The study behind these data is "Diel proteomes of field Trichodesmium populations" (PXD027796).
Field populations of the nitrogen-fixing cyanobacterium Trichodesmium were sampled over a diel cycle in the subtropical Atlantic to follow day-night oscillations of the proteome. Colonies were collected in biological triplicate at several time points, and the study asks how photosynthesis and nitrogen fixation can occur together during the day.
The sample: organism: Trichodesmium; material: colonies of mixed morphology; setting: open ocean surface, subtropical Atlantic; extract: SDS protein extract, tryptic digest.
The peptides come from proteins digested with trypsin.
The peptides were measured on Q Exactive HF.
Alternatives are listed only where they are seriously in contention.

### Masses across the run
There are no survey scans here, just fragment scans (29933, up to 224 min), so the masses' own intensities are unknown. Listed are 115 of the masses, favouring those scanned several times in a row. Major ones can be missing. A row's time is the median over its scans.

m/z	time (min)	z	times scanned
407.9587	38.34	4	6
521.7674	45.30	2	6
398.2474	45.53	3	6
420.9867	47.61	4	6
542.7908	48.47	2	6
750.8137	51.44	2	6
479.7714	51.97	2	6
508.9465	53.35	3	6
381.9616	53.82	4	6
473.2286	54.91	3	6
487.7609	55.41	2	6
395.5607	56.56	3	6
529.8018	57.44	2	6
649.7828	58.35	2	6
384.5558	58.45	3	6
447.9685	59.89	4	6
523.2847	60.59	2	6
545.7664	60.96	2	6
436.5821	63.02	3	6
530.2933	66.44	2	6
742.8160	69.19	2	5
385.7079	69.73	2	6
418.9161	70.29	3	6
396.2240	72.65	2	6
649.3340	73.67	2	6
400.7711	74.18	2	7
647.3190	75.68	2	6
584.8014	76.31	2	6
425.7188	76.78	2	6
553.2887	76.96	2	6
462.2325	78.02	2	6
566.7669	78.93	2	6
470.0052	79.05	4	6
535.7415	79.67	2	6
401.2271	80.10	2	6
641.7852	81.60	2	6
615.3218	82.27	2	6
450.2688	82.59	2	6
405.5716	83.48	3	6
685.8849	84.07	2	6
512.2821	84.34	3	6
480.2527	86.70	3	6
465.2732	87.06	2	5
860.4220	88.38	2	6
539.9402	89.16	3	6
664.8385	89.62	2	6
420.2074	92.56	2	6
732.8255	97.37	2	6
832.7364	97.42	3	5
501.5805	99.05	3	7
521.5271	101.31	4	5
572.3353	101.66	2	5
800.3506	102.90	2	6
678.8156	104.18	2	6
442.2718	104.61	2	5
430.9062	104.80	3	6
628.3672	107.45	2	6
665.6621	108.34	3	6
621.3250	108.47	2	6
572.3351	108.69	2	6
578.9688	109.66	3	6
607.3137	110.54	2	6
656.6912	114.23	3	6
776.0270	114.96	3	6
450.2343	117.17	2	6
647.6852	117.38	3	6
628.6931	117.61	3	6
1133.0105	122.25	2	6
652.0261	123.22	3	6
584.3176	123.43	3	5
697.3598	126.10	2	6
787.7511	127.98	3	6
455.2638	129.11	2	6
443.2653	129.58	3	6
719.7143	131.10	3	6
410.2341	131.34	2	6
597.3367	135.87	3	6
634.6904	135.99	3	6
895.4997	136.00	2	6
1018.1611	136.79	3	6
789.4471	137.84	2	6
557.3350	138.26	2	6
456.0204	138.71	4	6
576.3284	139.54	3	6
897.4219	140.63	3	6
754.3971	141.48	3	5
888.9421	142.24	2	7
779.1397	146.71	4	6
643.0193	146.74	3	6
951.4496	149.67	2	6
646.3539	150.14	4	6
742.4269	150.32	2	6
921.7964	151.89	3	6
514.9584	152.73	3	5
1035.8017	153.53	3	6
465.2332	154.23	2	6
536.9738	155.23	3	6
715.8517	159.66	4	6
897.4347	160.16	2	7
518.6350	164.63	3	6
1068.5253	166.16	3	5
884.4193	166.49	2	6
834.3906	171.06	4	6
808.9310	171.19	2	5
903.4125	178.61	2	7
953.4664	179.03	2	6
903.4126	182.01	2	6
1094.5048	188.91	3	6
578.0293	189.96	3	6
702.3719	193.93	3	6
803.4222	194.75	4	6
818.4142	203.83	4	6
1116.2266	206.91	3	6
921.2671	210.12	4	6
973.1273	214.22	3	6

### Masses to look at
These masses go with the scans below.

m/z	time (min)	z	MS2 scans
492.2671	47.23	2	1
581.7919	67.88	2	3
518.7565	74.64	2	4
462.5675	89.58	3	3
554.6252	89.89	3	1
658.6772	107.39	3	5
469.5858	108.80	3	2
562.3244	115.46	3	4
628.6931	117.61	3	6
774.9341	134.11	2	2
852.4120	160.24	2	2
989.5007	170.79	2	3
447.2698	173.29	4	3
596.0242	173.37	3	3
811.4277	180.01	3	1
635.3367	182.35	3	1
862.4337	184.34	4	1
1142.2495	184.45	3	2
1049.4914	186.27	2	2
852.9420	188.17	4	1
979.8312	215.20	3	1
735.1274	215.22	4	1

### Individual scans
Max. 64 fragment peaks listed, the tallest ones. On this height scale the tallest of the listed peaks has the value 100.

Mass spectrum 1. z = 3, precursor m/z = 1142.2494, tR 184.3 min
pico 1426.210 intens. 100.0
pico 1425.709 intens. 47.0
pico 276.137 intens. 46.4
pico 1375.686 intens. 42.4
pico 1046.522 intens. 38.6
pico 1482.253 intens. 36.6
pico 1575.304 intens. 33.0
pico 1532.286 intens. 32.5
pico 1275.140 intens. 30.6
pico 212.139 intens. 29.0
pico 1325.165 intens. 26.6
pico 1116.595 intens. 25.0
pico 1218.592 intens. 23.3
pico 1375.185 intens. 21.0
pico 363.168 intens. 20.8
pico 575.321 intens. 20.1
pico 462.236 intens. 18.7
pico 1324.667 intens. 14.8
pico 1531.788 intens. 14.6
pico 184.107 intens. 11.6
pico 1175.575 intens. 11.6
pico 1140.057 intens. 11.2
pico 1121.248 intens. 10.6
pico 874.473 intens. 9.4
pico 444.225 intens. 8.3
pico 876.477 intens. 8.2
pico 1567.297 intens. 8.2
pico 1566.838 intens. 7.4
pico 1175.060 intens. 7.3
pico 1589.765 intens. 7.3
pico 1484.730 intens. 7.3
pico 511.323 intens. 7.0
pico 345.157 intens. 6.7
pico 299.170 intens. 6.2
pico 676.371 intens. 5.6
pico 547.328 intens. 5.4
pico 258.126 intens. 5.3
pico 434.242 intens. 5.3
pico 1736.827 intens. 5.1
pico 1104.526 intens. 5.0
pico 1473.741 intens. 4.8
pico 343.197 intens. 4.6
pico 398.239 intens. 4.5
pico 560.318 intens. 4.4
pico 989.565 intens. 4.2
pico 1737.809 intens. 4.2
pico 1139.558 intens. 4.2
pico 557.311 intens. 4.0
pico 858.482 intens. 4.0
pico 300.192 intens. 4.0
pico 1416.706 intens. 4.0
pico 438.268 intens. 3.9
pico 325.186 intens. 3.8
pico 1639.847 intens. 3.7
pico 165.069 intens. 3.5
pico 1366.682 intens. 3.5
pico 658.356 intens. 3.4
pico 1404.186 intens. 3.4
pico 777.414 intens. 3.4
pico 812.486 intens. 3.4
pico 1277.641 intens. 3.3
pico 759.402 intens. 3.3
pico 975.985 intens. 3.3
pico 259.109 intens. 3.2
Shortlist: {"M[+15.9949]KSVITTVVTAADAAGRFPSSSDLESVQGSIQR": "90%"}
Peak assignments: 560.318 -> y5, 874.473 -> y8, 1116.595 -> y10, 1589.765 -> y15, 1736.827 -> y16, 1046.522 -> y20++, 1139.558 -> y22++, 1175.060 -> y23++, 1275.140 -> y25++, 1324.667 -> y26++, 1375.185 -> y27++, 1425.709 -> y28++, 1482.253 -> y29++, 1531.788 -> y30++, 1575.304 -> y31++, 276.137 -> b2, 363.168 -> b3, 462.236 -> b4, 575.321 -> b5, 676.371 -> b6, 777.414 -> b7, 876.477 -> b8, 1366.682 -> y27-NH3++, 1416.706 -> y28-H2O++, 1473.741 -> y29-NH3++, 212.139 -> b2-CH4SO, 258.126 -> b2-H2O, 259.109 -> b2-NH3, 299.170 -> b3-CH4SO, 345.157 -> b3-H2O, 398.239 -> b4-CH4SO, 444.225 -> b4-H2O, 511.323 -> b5-CH4SO, 557.311 -> b5-H2O, 658.356 -> b6-H2O, 759.402 -> b7-H2O, 812.486 -> b8-CH4SO, 858.482 -> b8-H2O, 434.242 -> a4, 547.328 -> a5, 300.192 -> internal SVI, 343.197 -> internal VTAA, 1140.057 -> y22++ isotope, 1325.165 -> y26++ isotope, 1375.686 -> y27++ isotope, 1426.210 -> y28++ isotope, 1532.286 -> y30++ isotope

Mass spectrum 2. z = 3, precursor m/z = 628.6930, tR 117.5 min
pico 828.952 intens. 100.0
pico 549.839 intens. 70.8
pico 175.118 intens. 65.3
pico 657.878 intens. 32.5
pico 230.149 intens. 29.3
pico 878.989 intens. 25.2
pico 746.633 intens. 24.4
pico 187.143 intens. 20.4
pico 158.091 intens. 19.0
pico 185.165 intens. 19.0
Shortlist: {"KVNIDTDNRLAITAAIR": "85%", "something unlisted": "15%"}
Peak assignments: 175.118 -> y1, 549.839 -> y10++, 657.878 -> y12++, 828.952 -> y15++, 158.091 -> y1-NH3

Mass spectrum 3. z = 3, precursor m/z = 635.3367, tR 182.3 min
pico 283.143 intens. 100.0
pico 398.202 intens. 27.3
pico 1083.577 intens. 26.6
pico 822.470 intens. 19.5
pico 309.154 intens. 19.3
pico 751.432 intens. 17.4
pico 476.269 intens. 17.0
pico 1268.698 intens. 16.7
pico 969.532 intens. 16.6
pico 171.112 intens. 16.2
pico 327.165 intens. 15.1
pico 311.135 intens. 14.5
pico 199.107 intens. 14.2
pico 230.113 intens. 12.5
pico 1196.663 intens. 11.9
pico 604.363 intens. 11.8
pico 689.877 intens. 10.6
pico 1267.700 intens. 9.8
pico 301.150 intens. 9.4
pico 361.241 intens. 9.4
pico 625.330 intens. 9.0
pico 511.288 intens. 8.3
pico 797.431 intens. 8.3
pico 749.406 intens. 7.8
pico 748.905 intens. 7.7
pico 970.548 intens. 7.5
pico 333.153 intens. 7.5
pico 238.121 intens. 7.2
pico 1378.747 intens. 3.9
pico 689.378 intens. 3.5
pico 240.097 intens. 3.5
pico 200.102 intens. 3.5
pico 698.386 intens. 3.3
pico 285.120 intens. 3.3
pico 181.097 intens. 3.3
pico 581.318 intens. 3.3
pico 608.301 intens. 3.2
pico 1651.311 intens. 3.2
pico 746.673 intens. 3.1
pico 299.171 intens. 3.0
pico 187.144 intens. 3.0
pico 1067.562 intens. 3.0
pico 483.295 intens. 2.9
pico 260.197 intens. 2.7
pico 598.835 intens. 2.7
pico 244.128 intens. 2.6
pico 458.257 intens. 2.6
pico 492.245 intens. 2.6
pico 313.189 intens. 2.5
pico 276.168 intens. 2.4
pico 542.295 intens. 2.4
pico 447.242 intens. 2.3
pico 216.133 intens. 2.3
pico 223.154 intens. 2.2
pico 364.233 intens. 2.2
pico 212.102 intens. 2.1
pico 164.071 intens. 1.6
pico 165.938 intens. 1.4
Shortlist: {"YFPTQALNFAFKDTIK": "99%"}
Peak assignments: 260.197 -> y2, 361.241 -> y3, 476.269 -> y4, 604.363 -> y5, 751.432 -> y6, 822.470 -> y7, 969.532 -> y8, 1083.577 -> y9, 542.295 -> y9++, 1196.663 -> y10, 598.835 -> y10++, 1267.700 -> y11, 698.386 -> y12++, 748.905 -> y13++, 797.431 -> y14++, 311.135 -> b2, 458.257 -> y4-H2O, 689.378 -> y12-H2O++, 283.143 -> a2, 171.112 -> internal PT-CO, 181.097 -> internal PT-H2O, 199.107 -> internal PT, 200.102 -> internal QA, 212.102 -> internal TQ-H2O, 216.133 -> internal KD-CO, 230.113 -> internal TQ, 244.128 -> internal KD, 276.168 -> internal FK, 299.171 -> internal ALN, 301.150 -> internal TQA, 309.154 -> internal PTQ-H2O, 327.165 -> internal PTQ, 333.153 -> internal NFA, 398.202 -> internal PTQA, 492.245 -> internal FKDT, 511.288 -> internal PTQAL, 625.330 -> internal PTQALN, 749.406 -> y13++ isotope

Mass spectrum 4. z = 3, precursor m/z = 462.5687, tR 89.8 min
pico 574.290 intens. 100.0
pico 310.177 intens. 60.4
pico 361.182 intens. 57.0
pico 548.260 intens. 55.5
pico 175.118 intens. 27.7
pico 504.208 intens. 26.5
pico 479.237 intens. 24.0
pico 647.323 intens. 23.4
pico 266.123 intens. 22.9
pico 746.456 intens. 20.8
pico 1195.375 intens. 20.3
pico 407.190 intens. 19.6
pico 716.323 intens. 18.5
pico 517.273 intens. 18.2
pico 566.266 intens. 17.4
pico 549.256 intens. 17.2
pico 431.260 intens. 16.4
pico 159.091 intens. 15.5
Shortlist: {"[+57.0215]-AHGGVSVFGGVGER": "55%", "AH[+57.0215]GGVSVFGGVGER": "15%", "something unlisted": "30%"}
The site of the modification is ambiguous.
Peak assignments (best match): 175.118 -> y1, 361.182 -> y3, 517.273 -> y5, 574.290 -> y6, 266.123 -> b2, 479.237 -> b5, 566.266 -> b6, 548.260 -> b6-H2O, 647.323 -> b7-H2O

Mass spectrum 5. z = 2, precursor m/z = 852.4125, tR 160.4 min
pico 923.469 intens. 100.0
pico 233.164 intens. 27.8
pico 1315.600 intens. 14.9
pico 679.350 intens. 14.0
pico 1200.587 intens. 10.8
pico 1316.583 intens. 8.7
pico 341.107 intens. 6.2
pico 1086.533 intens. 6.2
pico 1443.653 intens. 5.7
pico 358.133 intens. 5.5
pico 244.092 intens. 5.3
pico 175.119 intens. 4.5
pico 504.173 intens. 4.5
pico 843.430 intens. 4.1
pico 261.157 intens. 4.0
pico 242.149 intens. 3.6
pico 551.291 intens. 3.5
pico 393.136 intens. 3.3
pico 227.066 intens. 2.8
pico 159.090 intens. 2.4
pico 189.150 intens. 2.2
Shortlist: none found

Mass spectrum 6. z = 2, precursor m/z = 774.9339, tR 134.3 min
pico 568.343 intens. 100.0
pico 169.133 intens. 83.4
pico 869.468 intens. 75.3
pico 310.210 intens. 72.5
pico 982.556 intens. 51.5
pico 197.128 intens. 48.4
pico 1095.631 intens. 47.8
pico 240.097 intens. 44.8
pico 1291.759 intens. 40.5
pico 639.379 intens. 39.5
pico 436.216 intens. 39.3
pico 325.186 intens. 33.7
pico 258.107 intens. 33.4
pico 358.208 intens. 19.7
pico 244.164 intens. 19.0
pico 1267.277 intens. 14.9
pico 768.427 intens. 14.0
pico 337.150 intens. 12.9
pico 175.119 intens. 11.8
Shortlist: {"EQPVLLTEAPLNPK": "99%"}
Peak assignments: 244.164 -> y2, 358.208 -> y3, 568.343 -> y5, 639.379 -> y6, 768.427 -> y7, 869.468 -> y8, 982.556 -> y9, 1095.631 -> y10, 1291.759 -> y12, 258.107 -> b2, 240.097 -> b2-H2O, 337.150 -> b3-H2O, 436.216 -> b4-H2O, 169.133 -> internal PV-CO, 197.128 -> internal PV, 310.210 -> internal PVL, 325.186 -> internal QPV

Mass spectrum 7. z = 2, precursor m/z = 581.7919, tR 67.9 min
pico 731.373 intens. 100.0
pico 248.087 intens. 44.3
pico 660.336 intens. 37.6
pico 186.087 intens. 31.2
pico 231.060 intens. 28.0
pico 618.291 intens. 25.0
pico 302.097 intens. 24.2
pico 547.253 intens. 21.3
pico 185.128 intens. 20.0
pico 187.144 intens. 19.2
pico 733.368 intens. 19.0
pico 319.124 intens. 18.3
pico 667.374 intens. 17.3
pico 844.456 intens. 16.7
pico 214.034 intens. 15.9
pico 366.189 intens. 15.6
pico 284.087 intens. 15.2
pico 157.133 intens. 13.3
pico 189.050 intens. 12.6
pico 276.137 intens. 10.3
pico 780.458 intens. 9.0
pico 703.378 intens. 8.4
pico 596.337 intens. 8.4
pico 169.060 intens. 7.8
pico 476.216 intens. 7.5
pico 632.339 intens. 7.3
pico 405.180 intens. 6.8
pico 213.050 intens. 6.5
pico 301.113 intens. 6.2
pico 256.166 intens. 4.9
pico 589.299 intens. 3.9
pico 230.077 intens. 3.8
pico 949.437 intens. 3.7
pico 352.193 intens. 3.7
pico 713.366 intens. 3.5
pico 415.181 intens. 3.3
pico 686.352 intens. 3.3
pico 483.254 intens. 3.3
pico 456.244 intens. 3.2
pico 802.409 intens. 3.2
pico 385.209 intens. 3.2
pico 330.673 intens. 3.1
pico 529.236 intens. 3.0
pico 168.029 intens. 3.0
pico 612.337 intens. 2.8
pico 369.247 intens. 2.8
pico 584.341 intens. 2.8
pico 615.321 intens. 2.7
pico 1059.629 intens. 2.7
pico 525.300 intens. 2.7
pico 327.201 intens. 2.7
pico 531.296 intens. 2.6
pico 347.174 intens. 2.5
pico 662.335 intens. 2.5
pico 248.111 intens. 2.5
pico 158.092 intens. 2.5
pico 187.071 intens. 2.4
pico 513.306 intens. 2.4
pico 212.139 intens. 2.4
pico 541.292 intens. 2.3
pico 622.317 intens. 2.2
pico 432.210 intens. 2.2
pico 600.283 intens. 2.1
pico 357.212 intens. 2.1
Shortlist: {"M[+15.9949]KEAALAIAND": "85%", "M[+15.9949]KEAAIAIAND": "15%"}
Leucine and isoleucine cannot be told apart here.
Peak assignments (best match): 248.087 -> y2, 319.124 -> y3, 432.210 -> y4, 276.137 -> b2, 405.180 -> b3, 476.216 -> b4, 547.253 -> b5, 660.336 -> b6, 330.673 -> b6++, 731.373 -> b7, 366.189 -> b7++, 844.456 -> b8, 230.077 -> y2-H2O, 231.060 -> y2-NH3, 301.113 -> y3-H2O, 302.097 -> y3-NH3, 415.181 -> y4-NH3, 212.139 -> b2-CH4SO, 483.254 -> b5-CH4SO, 596.337 -> b6-CH4SO, 667.374 -> b7-CH4SO, 713.366 -> b7-H2O, 780.458 -> b8-CH4SO, 632.339 -> a6, 703.378 -> a7, 157.133 -> internal AL-CO, 158.092 -> internal AN-CO, 185.128 -> internal AL, 186.087 -> internal AN, 256.166 -> internal AAL, 327.201 -> internal AALA, 369.247 -> internal ALAI, 385.209 -> internal EAAL

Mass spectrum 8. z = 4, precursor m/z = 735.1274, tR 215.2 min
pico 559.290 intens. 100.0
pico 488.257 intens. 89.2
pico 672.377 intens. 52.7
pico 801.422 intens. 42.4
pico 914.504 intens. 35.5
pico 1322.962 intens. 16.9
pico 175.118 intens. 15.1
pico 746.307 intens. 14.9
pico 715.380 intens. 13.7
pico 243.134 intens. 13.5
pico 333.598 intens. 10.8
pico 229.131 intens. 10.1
Shortlist: {"VGAGAPVYMAAVM[+15.9949]EYLAAEILELAGNAAR": "55%", "VGAGAPVYM[+15.9949]AAVMEYLAAEILELAGNAAR": "35%"}
The site of the modification is ambiguous.
Peak assignments (best match): 175.118 -> y1, 488.257 -> y5, 559.290 -> y6, 672.377 -> y7, 801.422 -> y8, 914.504 -> y9, 715.380 -> b8, 229.131 -> y2-NH3, 243.134 -> internal EI

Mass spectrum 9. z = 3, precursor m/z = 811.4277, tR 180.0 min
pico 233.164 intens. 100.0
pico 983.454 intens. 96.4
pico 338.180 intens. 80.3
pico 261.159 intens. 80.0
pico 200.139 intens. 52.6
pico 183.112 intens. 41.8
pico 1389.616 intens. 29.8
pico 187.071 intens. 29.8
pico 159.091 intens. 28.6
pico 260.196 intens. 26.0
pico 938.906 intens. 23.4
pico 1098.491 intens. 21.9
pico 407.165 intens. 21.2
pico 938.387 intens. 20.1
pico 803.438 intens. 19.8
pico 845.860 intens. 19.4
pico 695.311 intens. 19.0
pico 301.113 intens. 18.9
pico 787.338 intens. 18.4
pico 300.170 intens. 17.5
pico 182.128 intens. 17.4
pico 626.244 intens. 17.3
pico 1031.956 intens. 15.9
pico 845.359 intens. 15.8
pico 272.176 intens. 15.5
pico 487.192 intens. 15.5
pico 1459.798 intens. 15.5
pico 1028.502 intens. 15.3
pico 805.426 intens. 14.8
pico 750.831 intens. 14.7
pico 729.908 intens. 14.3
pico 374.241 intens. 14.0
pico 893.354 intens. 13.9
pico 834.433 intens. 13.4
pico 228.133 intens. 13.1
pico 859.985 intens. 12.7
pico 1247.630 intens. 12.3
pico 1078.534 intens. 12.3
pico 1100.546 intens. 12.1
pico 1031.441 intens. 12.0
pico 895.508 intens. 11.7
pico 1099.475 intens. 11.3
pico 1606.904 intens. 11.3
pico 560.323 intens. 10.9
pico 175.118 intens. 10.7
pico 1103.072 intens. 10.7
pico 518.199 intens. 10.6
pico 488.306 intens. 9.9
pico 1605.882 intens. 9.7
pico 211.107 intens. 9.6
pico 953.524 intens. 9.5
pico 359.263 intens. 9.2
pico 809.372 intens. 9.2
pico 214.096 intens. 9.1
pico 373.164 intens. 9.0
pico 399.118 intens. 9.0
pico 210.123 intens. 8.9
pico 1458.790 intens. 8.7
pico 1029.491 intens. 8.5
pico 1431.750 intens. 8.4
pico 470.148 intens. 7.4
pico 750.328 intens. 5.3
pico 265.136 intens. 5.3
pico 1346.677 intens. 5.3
Shortlist: {"QVGENDAIFGTVTDRELVEVIK": "90%"}
Peak assignments: 260.196 -> y2, 359.263 -> y3, 488.306 -> y4, 729.908 -> y13++, 1605.882 -> y14, 803.438 -> y14++, 859.985 -> y15++, 895.508 -> y16++, 1103.072 -> y20++, 228.133 -> b2, 210.123 -> b2-H2O, 211.107 -> b2-NH3, 626.244 -> b6-NH3, 809.372 -> b8-H2O, 1028.502 -> b19-H2O++, 1078.534 -> b20-NH3++, 200.139 -> a2, 805.426 -> precursor-H2O+++, 301.113 -> internal GEN

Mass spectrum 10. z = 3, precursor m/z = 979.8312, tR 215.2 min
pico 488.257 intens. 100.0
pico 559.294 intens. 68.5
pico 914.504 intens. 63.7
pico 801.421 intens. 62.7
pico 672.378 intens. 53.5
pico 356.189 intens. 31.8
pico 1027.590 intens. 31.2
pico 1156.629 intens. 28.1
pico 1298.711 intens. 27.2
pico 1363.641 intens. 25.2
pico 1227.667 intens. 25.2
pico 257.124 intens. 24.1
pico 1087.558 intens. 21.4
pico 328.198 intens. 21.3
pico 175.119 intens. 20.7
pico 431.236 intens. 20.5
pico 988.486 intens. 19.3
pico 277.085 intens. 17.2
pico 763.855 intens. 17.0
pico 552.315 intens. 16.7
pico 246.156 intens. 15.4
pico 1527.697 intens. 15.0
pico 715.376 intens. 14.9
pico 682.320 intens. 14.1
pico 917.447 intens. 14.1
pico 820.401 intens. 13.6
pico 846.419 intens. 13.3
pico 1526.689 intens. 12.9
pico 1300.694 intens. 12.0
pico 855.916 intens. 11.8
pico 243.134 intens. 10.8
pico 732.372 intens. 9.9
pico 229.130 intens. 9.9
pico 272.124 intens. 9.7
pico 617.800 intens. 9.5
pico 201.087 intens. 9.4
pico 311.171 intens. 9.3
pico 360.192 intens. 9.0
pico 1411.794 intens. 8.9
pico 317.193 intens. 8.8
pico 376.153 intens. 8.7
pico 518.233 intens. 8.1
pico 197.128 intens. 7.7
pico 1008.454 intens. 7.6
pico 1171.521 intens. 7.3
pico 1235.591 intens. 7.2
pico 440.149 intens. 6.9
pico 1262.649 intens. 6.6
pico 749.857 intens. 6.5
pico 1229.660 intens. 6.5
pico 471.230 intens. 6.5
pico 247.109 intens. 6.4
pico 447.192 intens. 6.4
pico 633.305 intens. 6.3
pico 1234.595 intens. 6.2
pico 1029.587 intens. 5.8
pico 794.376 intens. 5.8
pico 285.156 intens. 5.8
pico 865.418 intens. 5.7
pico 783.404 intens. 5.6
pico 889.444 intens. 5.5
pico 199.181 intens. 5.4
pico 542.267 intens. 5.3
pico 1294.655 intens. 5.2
Shortlist: {"VGAGAPVYMAAVM[+15.9949]EYLAAEILELAGNAAR": "99%"}
Peak assignments: 175.119 -> y1, 246.156 -> y2, 317.193 -> y3, 431.236 -> y4, 488.257 -> y5, 559.294 -> y6, 672.378 -> y7, 801.421 -> y8, 914.504 -> y9, 1027.590 -> y10, 1156.629 -> y11, 1227.667 -> y12, 1298.711 -> y13, 1411.794 -> y14, 285.156 -> b4, 356.189 -> b5, 552.315 -> b7, 715.376 -> b8, 846.419 -> b9, 917.447 -> b10, 988.486 -> b11, 1087.558 -> b12, 1234.595 -> b13, 1363.641 -> b14, 1526.689 -> b15, 229.130 -> y2-NH3, 471.230 -> y5-NH3, 542.267 -> y6-NH3, 783.404 -> y8-H2O, 328.198 -> a5, 197.128 -> internal PV, 201.087 -> internal AE, 243.134 -> internal EI, 247.109 -> internal VM[+15.9949], 257.124 -> internal NAA, 272.124 -> internal AAE, 277.085 -> internal M[+15.9949]E, 360.192 -> internal PVY, 376.153 -> internal VM[+15.9949]E, 440.149 -> internal M[+15.9949]EY, 447.192 -> internal AVM[+15.9949]E, 633.305 -> internal PVYMAA, 1235.591 -> b13 isotope, 1527.697 -> b15 isotope

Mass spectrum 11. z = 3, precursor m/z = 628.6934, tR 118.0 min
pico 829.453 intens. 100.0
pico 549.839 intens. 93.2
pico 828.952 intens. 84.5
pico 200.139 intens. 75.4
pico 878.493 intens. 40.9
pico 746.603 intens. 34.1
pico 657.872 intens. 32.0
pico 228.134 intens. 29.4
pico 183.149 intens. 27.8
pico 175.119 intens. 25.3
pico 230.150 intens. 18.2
The same precursor as scan 2. The peaks in common include scan 2's y1, y10++, y12++ and y15++.
Shortlist: {"KVNIDTDNRLAITAAIR": "90%"}
Peak assignments: 175.119 -> y1, 549.839 -> y10++, 657.872 -> y12++, 828.952 -> y15++, 878.493 -> y16++, 200.139 -> internal NI-CO, 228.134 -> internal NI, 829.453 -> y15++ isotope

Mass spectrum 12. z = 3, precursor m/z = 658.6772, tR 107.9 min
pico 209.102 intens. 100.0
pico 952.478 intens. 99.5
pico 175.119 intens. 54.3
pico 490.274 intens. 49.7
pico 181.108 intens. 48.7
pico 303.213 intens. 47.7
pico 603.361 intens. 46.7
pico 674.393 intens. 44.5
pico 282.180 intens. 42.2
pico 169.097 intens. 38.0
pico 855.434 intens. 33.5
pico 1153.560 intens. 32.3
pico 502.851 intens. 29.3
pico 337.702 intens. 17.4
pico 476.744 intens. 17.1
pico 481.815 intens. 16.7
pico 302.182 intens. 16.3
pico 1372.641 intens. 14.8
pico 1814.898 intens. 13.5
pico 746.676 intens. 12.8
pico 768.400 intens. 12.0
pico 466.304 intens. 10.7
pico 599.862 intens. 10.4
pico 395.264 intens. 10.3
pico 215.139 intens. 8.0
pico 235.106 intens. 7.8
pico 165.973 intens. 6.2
Shortlist: {"HAPAILAFSNPSTNSYKR": "99%"}
Peak assignments: 175.119 -> y1, 303.213 -> y2, 768.400 -> y6, 855.434 -> y7, 952.478 -> y8, 476.744 -> y8++, 1153.560 -> y10, 209.102 -> b2, 490.274 -> b5, 603.361 -> b6, 302.182 -> b6++, 674.393 -> b7, 337.702 -> b7++, 181.108 -> a2, 169.097 -> internal AP, 235.106 -> internal FS, 282.180 -> internal PAI, 395.264 -> internal PAIL, 466.304 -> internal PAILA

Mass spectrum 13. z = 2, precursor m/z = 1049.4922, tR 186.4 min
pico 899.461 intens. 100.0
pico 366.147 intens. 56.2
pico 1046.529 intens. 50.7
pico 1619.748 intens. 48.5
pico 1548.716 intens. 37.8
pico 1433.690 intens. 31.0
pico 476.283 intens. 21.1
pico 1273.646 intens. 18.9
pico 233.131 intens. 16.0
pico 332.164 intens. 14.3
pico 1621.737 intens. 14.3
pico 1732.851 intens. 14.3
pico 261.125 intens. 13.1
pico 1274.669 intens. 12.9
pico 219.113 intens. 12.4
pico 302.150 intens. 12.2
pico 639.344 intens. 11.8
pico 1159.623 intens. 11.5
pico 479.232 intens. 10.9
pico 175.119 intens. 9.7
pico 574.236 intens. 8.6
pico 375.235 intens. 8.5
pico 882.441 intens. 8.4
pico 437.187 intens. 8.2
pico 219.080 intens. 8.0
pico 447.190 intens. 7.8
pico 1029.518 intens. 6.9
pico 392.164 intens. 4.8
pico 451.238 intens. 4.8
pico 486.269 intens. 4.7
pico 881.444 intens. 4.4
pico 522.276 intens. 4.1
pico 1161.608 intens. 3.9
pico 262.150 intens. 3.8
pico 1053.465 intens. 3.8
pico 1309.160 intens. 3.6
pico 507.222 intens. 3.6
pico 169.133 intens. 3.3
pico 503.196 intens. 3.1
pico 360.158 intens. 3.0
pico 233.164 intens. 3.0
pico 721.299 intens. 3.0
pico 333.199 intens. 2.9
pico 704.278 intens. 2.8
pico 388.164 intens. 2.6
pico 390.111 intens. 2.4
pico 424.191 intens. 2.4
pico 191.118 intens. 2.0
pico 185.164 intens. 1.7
Shortlist: unidentified

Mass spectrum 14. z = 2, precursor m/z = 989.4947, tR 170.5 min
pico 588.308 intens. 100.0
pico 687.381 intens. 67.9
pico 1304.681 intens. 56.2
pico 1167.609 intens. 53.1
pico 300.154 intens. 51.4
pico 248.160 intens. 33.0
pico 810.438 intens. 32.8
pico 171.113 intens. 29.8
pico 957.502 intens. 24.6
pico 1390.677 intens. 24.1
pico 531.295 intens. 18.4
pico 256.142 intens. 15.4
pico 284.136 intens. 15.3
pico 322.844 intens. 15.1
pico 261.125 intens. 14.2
Shortlist: {"GLEVGM[+15.9949]AHGYFIVGPWTK": "90%"}
Peak assignments: 248.160 -> y2, 531.295 -> y4, 588.308 -> y5, 687.381 -> y6, 1167.609 -> y10, 1304.681 -> y11, 171.113 -> b2, 300.154 -> b3, 1390.677 -> b13, 957.502 -> precursor-CH4SO++, 256.142 -> internal PW-CO, 284.136 -> internal PW

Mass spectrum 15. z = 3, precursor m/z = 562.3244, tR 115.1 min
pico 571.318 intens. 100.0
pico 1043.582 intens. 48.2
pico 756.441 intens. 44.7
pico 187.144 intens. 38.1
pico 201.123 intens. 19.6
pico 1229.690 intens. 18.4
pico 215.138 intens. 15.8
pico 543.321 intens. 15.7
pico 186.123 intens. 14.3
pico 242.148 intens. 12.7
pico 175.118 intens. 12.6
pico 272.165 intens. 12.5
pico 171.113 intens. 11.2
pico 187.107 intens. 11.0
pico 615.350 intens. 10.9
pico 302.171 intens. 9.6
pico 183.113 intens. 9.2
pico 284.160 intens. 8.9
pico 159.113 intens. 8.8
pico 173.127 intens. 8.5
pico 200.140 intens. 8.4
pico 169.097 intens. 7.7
Shortlist: {"AAVTLSVSTVK[+57.0215]PLGER": "40%", "something unlisted": "60%"}
Peak assignments: 175.118 -> y1, 571.318 -> y5, 756.441 -> y6, 1043.582 -> y9, 1229.690 -> y11, 615.350 -> y11++, 242.148 -> b3, 543.321 -> b6, 159.113 -> internal SV-CO, 169.097 -> internal SV-H2O, 171.113 -> internal AV, 173.127 -> internal VT-CO, 183.113 -> internal VT-H2O, 187.107 -> internal SV, 187.144 -> internal TL-CO, 201.123 -> internal VT, 215.138 -> internal TL, 284.160 -> internal TLS-H2O, 302.171 -> internal TLS

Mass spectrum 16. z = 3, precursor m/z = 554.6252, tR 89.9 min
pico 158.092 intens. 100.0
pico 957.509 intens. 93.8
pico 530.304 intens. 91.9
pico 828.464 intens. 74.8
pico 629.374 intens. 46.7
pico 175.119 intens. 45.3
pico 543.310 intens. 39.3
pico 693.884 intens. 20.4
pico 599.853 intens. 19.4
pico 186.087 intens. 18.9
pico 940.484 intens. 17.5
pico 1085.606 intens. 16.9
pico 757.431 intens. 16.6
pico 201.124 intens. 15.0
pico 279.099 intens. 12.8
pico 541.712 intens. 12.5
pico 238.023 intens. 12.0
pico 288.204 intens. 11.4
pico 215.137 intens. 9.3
Shortlist: {"NAYDIKEAQVNQIR": "99%"}
Peak assignments: 175.119 -> y1, 288.204 -> y2, 530.304 -> y4, 629.374 -> y5, 757.431 -> y6, 828.464 -> y7, 957.509 -> y8, 1085.606 -> y9, 543.310 -> y9++, 599.853 -> y10++, 186.087 -> b2, 940.484 -> y8-NH3, 158.092 -> a2, 279.099 -> internal YD

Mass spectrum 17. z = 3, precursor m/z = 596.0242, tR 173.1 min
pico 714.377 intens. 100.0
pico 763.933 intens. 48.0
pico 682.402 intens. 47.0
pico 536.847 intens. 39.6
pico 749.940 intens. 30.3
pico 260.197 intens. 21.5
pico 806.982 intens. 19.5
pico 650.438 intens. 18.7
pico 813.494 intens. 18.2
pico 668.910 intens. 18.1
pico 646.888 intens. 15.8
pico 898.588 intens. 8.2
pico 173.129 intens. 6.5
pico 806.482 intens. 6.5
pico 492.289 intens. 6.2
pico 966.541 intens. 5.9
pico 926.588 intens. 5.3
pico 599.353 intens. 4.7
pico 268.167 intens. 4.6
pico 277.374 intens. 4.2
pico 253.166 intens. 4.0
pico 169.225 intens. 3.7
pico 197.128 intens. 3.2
Shortlist: {"SLRLEDLRIPVAYLK": "90%"}
Peak assignments: 260.197 -> y2, 536.847 -> y9++, 599.353 -> b5, 714.377 -> b6, 492.289 -> b8++, 646.888 -> b11++, 682.402 -> b12++, 763.933 -> b13++, 966.541 -> b8-NH3, 173.129 -> a2, 197.128 -> internal PV, 268.167 -> internal PVA

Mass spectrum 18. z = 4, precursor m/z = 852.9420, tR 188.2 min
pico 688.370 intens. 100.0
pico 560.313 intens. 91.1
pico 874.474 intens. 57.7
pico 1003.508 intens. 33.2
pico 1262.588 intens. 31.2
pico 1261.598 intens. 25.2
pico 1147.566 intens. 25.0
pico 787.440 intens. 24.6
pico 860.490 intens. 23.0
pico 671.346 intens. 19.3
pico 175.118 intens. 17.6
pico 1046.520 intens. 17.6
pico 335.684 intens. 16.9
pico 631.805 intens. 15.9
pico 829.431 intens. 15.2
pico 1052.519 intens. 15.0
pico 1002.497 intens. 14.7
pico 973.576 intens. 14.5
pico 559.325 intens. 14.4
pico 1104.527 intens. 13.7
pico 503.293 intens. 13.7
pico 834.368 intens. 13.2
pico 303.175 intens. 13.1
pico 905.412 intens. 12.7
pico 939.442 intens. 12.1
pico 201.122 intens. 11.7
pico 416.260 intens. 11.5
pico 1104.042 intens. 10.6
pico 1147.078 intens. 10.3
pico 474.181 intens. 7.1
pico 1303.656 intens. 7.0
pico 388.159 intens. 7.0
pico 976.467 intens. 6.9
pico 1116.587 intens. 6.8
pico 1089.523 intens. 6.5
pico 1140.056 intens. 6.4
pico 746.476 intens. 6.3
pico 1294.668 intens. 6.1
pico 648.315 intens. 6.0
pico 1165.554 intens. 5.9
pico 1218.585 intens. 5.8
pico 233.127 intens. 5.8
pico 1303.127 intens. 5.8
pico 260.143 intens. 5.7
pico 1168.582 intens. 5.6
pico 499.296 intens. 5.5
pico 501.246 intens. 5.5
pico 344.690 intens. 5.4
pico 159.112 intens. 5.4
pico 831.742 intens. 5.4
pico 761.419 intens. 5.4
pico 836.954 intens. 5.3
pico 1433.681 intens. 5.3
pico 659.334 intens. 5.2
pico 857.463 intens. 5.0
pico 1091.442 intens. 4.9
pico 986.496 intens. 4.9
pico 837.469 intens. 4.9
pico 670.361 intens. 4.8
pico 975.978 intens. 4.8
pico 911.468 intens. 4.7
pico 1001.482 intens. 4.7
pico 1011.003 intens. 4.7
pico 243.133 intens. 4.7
Relative to scan 1, the neutral mass is about 15.99 Da lighter. Shared peaks include scan 1's y5, y8, y10 and y20++. Shifted by that mass: scan 1's b2 to 260.143, b5 to 559.325, b7 to 761.419, b8 to 860.490.
Shortlist: {"MKSVITTVVTAADAAGRFPSSSDLESVQGSIQR": "99%"}
Peak assignments: 175.118 -> y1, 303.175 -> y2, 416.260 -> y3, 503.293 -> y4, 560.313 -> y5, 688.370 -> y6, 344.690 -> y6++, 787.440 -> y7, 874.474 -> y8, 1003.508 -> y9, 1116.587 -> y10, 1011.003 -> y19++, 1046.520 -> y20++, 1104.042 -> y21++, 260.143 -> b2, 559.325 -> b5, 761.419 -> b7, 860.490 -> b8, 836.954 -> b17++, 1147.078 -> b23++, 670.361 -> y6-H2O, 671.346 -> y6-NH3, 335.684 -> y6-H2O++, 986.496 -> y9-NH3, 1002.497 -> y19-NH3++, 1303.127 -> b26-NH3++, 201.122 -> internal TV, 243.133 -> internal LE, 474.181 -> internal PSSSD

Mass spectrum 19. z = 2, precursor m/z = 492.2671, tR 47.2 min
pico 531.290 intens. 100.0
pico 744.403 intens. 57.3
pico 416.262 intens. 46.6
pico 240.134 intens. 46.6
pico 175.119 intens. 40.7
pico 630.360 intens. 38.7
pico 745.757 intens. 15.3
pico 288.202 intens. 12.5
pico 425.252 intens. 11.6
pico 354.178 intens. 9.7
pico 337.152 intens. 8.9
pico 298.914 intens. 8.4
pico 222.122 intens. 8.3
Shortlist: {"[-17.0265]-QKNVDQLR": "99%"}
Peak assignments: 175.119 -> y1, 288.202 -> y2, 416.262 -> y3, 531.290 -> y4, 630.360 -> y5, 744.403 -> y6, 240.134 -> b2, 354.178 -> b3, 222.122 -> b2-H2O, 337.152 -> b3-NH3

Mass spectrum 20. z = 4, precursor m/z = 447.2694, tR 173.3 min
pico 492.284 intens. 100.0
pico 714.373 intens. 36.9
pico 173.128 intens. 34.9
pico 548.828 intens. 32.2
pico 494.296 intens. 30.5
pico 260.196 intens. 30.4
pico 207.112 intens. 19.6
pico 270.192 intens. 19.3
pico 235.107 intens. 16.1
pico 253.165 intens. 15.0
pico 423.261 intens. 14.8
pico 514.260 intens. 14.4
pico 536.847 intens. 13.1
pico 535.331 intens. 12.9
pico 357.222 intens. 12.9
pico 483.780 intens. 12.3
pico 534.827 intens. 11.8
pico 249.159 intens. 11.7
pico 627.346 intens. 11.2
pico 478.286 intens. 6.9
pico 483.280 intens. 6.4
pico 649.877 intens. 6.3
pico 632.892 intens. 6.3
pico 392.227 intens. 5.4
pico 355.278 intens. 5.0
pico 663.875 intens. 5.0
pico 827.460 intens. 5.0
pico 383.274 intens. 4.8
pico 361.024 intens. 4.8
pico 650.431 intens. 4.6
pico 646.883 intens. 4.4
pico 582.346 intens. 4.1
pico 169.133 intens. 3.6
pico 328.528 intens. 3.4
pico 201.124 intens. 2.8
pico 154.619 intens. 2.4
Same neutral mass as scan 17, at another charge and at about the same time. Recurring here: that scan's b6, b8++, b11++, y2 and y9++.
Shortlist: {"SLRLEDLRIPVAYLK": "99%"}
Peak assignments: 260.196 -> y2, 423.261 -> y3, 494.296 -> y4, 536.847 -> y9++, 201.124 -> b2, 357.222 -> b3, 714.373 -> b6, 827.460 -> b7, 492.284 -> b8++, 328.528 -> b8+++, 548.828 -> b9++, 646.883 -> b11++, 649.877 -> y11-H2O++, 483.280 -> b8-H2O++, 483.780 -> b8-NH3++, 173.128 -> a2, 207.112 -> internal AY-CO, 235.107 -> internal AY, 270.192 -> internal LR, 383.274 -> internal LRL, 514.260 -> internal RLED

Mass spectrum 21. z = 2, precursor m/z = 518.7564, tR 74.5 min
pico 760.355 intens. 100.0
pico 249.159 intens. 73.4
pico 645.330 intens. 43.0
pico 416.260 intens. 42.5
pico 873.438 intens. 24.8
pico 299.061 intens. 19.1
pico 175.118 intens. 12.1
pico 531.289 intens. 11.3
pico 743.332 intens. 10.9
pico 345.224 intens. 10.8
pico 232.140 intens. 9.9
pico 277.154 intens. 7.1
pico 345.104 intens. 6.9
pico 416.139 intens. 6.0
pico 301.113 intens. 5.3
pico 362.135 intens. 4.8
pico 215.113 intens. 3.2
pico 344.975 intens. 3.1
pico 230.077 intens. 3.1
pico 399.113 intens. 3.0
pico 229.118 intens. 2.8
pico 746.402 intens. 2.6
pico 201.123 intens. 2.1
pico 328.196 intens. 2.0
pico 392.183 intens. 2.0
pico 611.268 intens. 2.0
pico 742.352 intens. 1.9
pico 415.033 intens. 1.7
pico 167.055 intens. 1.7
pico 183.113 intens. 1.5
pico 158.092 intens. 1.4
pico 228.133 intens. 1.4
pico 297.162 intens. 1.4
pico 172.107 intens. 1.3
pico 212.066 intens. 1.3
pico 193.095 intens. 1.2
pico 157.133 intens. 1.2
Shortlist: {"YLDNDALGR": "99%"}
Peak assignments: 175.118 -> y1, 232.140 -> y2, 345.224 -> y3, 416.260 -> y4, 531.289 -> y5, 645.330 -> y6, 760.355 -> y7, 873.438 -> y8, 277.154 -> b2, 392.183 -> b3, 158.092 -> y1-NH3, 215.113 -> y2-NH3, 328.196 -> y3-NH3, 742.352 -> y7-H2O, 743.332 -> y7-NH3, 249.159 -> a2, 201.123 -> internal LD-CO, 229.118 -> internal LD, 230.077 -> internal DN, 301.113 -> internal NDA, 345.104 -> internal DND, 416.139 -> internal DNDA

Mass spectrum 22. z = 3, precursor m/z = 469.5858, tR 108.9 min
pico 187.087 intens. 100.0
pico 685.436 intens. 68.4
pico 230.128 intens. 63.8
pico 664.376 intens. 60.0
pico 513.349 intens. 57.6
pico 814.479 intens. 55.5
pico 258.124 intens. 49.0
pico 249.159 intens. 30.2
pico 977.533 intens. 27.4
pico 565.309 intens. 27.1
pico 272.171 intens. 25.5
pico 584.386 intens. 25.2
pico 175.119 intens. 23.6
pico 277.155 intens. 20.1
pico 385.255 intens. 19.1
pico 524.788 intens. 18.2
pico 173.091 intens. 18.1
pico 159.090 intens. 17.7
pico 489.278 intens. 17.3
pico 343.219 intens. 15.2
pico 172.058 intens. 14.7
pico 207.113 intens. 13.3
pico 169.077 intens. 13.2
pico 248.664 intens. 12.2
Shortlist: {"AWTAYETAKLPR": "99%"}
Peak assignments: 175.119 -> y1, 272.171 -> y2, 385.255 -> y3, 513.349 -> y4, 584.386 -> y5, 685.436 -> y6, 343.219 -> y6++, 814.479 -> y7, 977.533 -> y8, 489.278 -> y8++, 524.788 -> y9++, 258.124 -> b2, 248.664 -> y4-NH3++, 230.128 -> a2, 173.091 -> internal TA, 159.090 -> imm. W

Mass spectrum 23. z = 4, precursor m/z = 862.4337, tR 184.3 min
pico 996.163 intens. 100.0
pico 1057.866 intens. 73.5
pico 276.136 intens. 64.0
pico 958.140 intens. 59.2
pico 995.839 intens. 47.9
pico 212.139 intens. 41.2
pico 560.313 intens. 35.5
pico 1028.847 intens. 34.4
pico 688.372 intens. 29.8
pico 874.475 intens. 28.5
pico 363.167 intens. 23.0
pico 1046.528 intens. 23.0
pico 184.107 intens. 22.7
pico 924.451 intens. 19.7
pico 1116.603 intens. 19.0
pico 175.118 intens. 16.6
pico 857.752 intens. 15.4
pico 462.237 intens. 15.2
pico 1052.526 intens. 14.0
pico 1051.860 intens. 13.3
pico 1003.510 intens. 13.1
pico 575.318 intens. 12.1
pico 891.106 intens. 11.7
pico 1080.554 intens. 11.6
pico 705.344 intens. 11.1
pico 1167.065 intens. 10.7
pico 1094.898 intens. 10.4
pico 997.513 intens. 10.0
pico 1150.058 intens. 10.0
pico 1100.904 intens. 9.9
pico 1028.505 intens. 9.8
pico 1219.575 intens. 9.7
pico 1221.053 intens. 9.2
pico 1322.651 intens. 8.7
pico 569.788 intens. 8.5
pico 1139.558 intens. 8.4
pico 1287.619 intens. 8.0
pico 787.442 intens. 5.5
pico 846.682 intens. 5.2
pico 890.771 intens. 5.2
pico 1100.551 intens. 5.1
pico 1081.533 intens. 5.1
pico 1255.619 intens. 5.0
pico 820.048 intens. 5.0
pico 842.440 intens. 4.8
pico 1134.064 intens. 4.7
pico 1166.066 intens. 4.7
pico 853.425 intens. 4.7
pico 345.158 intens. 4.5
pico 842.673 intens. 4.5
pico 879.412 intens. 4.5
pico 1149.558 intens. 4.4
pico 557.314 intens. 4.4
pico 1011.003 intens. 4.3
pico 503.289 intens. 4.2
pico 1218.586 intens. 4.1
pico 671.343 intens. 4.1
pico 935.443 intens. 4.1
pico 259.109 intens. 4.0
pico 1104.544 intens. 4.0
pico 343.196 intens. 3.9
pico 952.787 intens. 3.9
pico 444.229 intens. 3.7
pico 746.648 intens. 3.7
Compared with scan 1, this peptide measures about 21.98 Da heavier. Shared peaks include that scan's b2, b3, b4, b5, y5, y8, y10 and y20++.
Shortlist: {"M[+15.9949]KSVITTVVTAADAAGRFPSSSDLESVQGSIQR plus a sodium ion in place of a proton (+21.982 Da), site not determined": "90%"}
Peak assignments: 175.118 -> y1, 503.289 -> y4, 560.313 -> y5, 688.372 -> y6, 787.442 -> y7, 874.475 -> y8, 1003.510 -> y9, 1116.603 -> y10, 1011.003 -> y19++, 1046.528 -> y20++, 857.752 -> y25+++, 890.771 -> y26+++, 924.451 -> y27+++, 958.140 -> y28+++, 995.839 -> y29+++, 1028.847 -> y30+++, 1057.866 -> y31+++, 1100.551 -> y32+++, 276.136 -> b2, 363.167 -> b3, 462.237 -> b4, 575.318 -> b5, 1166.066 -> b23++, 671.343 -> y6-NH3, 212.139 -> b2-CH4SO, 259.109 -> b2-NH3, 345.158 -> b3-H2O, 444.229 -> b4-H2O, 557.314 -> b5-H2O, 705.344 -> b14-NH3++, 343.196 -> internal VTAA, 891.106 -> y26+++ isotope

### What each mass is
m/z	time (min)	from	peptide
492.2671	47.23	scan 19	[-17.0265]-QKNVDQLR
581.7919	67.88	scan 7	M[+15.9949]KEAALAIAND
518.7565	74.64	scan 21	YLDNDALGR
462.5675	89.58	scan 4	[+57.0215]-AHGGVSVFGGVGER (uncertain)
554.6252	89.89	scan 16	NAYDIKEAQVNQIR
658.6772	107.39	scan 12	HAPAILAFSNPSTNSYKR
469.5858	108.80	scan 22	AWTAYETAKLPR
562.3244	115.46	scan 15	AAVTLSVSTVK[+57.0215]PLGER (only a guess)
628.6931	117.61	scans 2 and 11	KVNIDTDNRLAITAAIR
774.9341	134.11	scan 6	EQPVLLTEAPLNPK
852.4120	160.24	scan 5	unknown
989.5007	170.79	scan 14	GLEVGM[+15.9949]AHGYFIVGPWTK
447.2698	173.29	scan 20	SLRLEDLRIPVAYLK
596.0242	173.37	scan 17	SLRLEDLRIPVAYLK
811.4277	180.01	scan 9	QVGENDAIFGTVTDRELVEVIK
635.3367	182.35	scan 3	YFPTQALNFAFKDTIK
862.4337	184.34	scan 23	M[+15.9949]KSVITTVVTAADAAGRFPSSSDLESVQGSIQR, carrying a sodium ion in place of a proton (+21.982 Da) at an undetermined site
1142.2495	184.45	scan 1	M[+15.9949]KSVITTVVTAADAAGRFPSSSDLESVQGSIQR
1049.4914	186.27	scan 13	unknown
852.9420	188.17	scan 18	MKSVITTVVTAADAAGRFPSSSDLESVQGSIQR
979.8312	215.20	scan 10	VGAGAPVYMAAVM[+15.9949]EYLAAEILELAGNAAR
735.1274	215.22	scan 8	VGAGAPVYMAAVM[+15.9949]EYLAAEILELAGNAAR (site uncertain)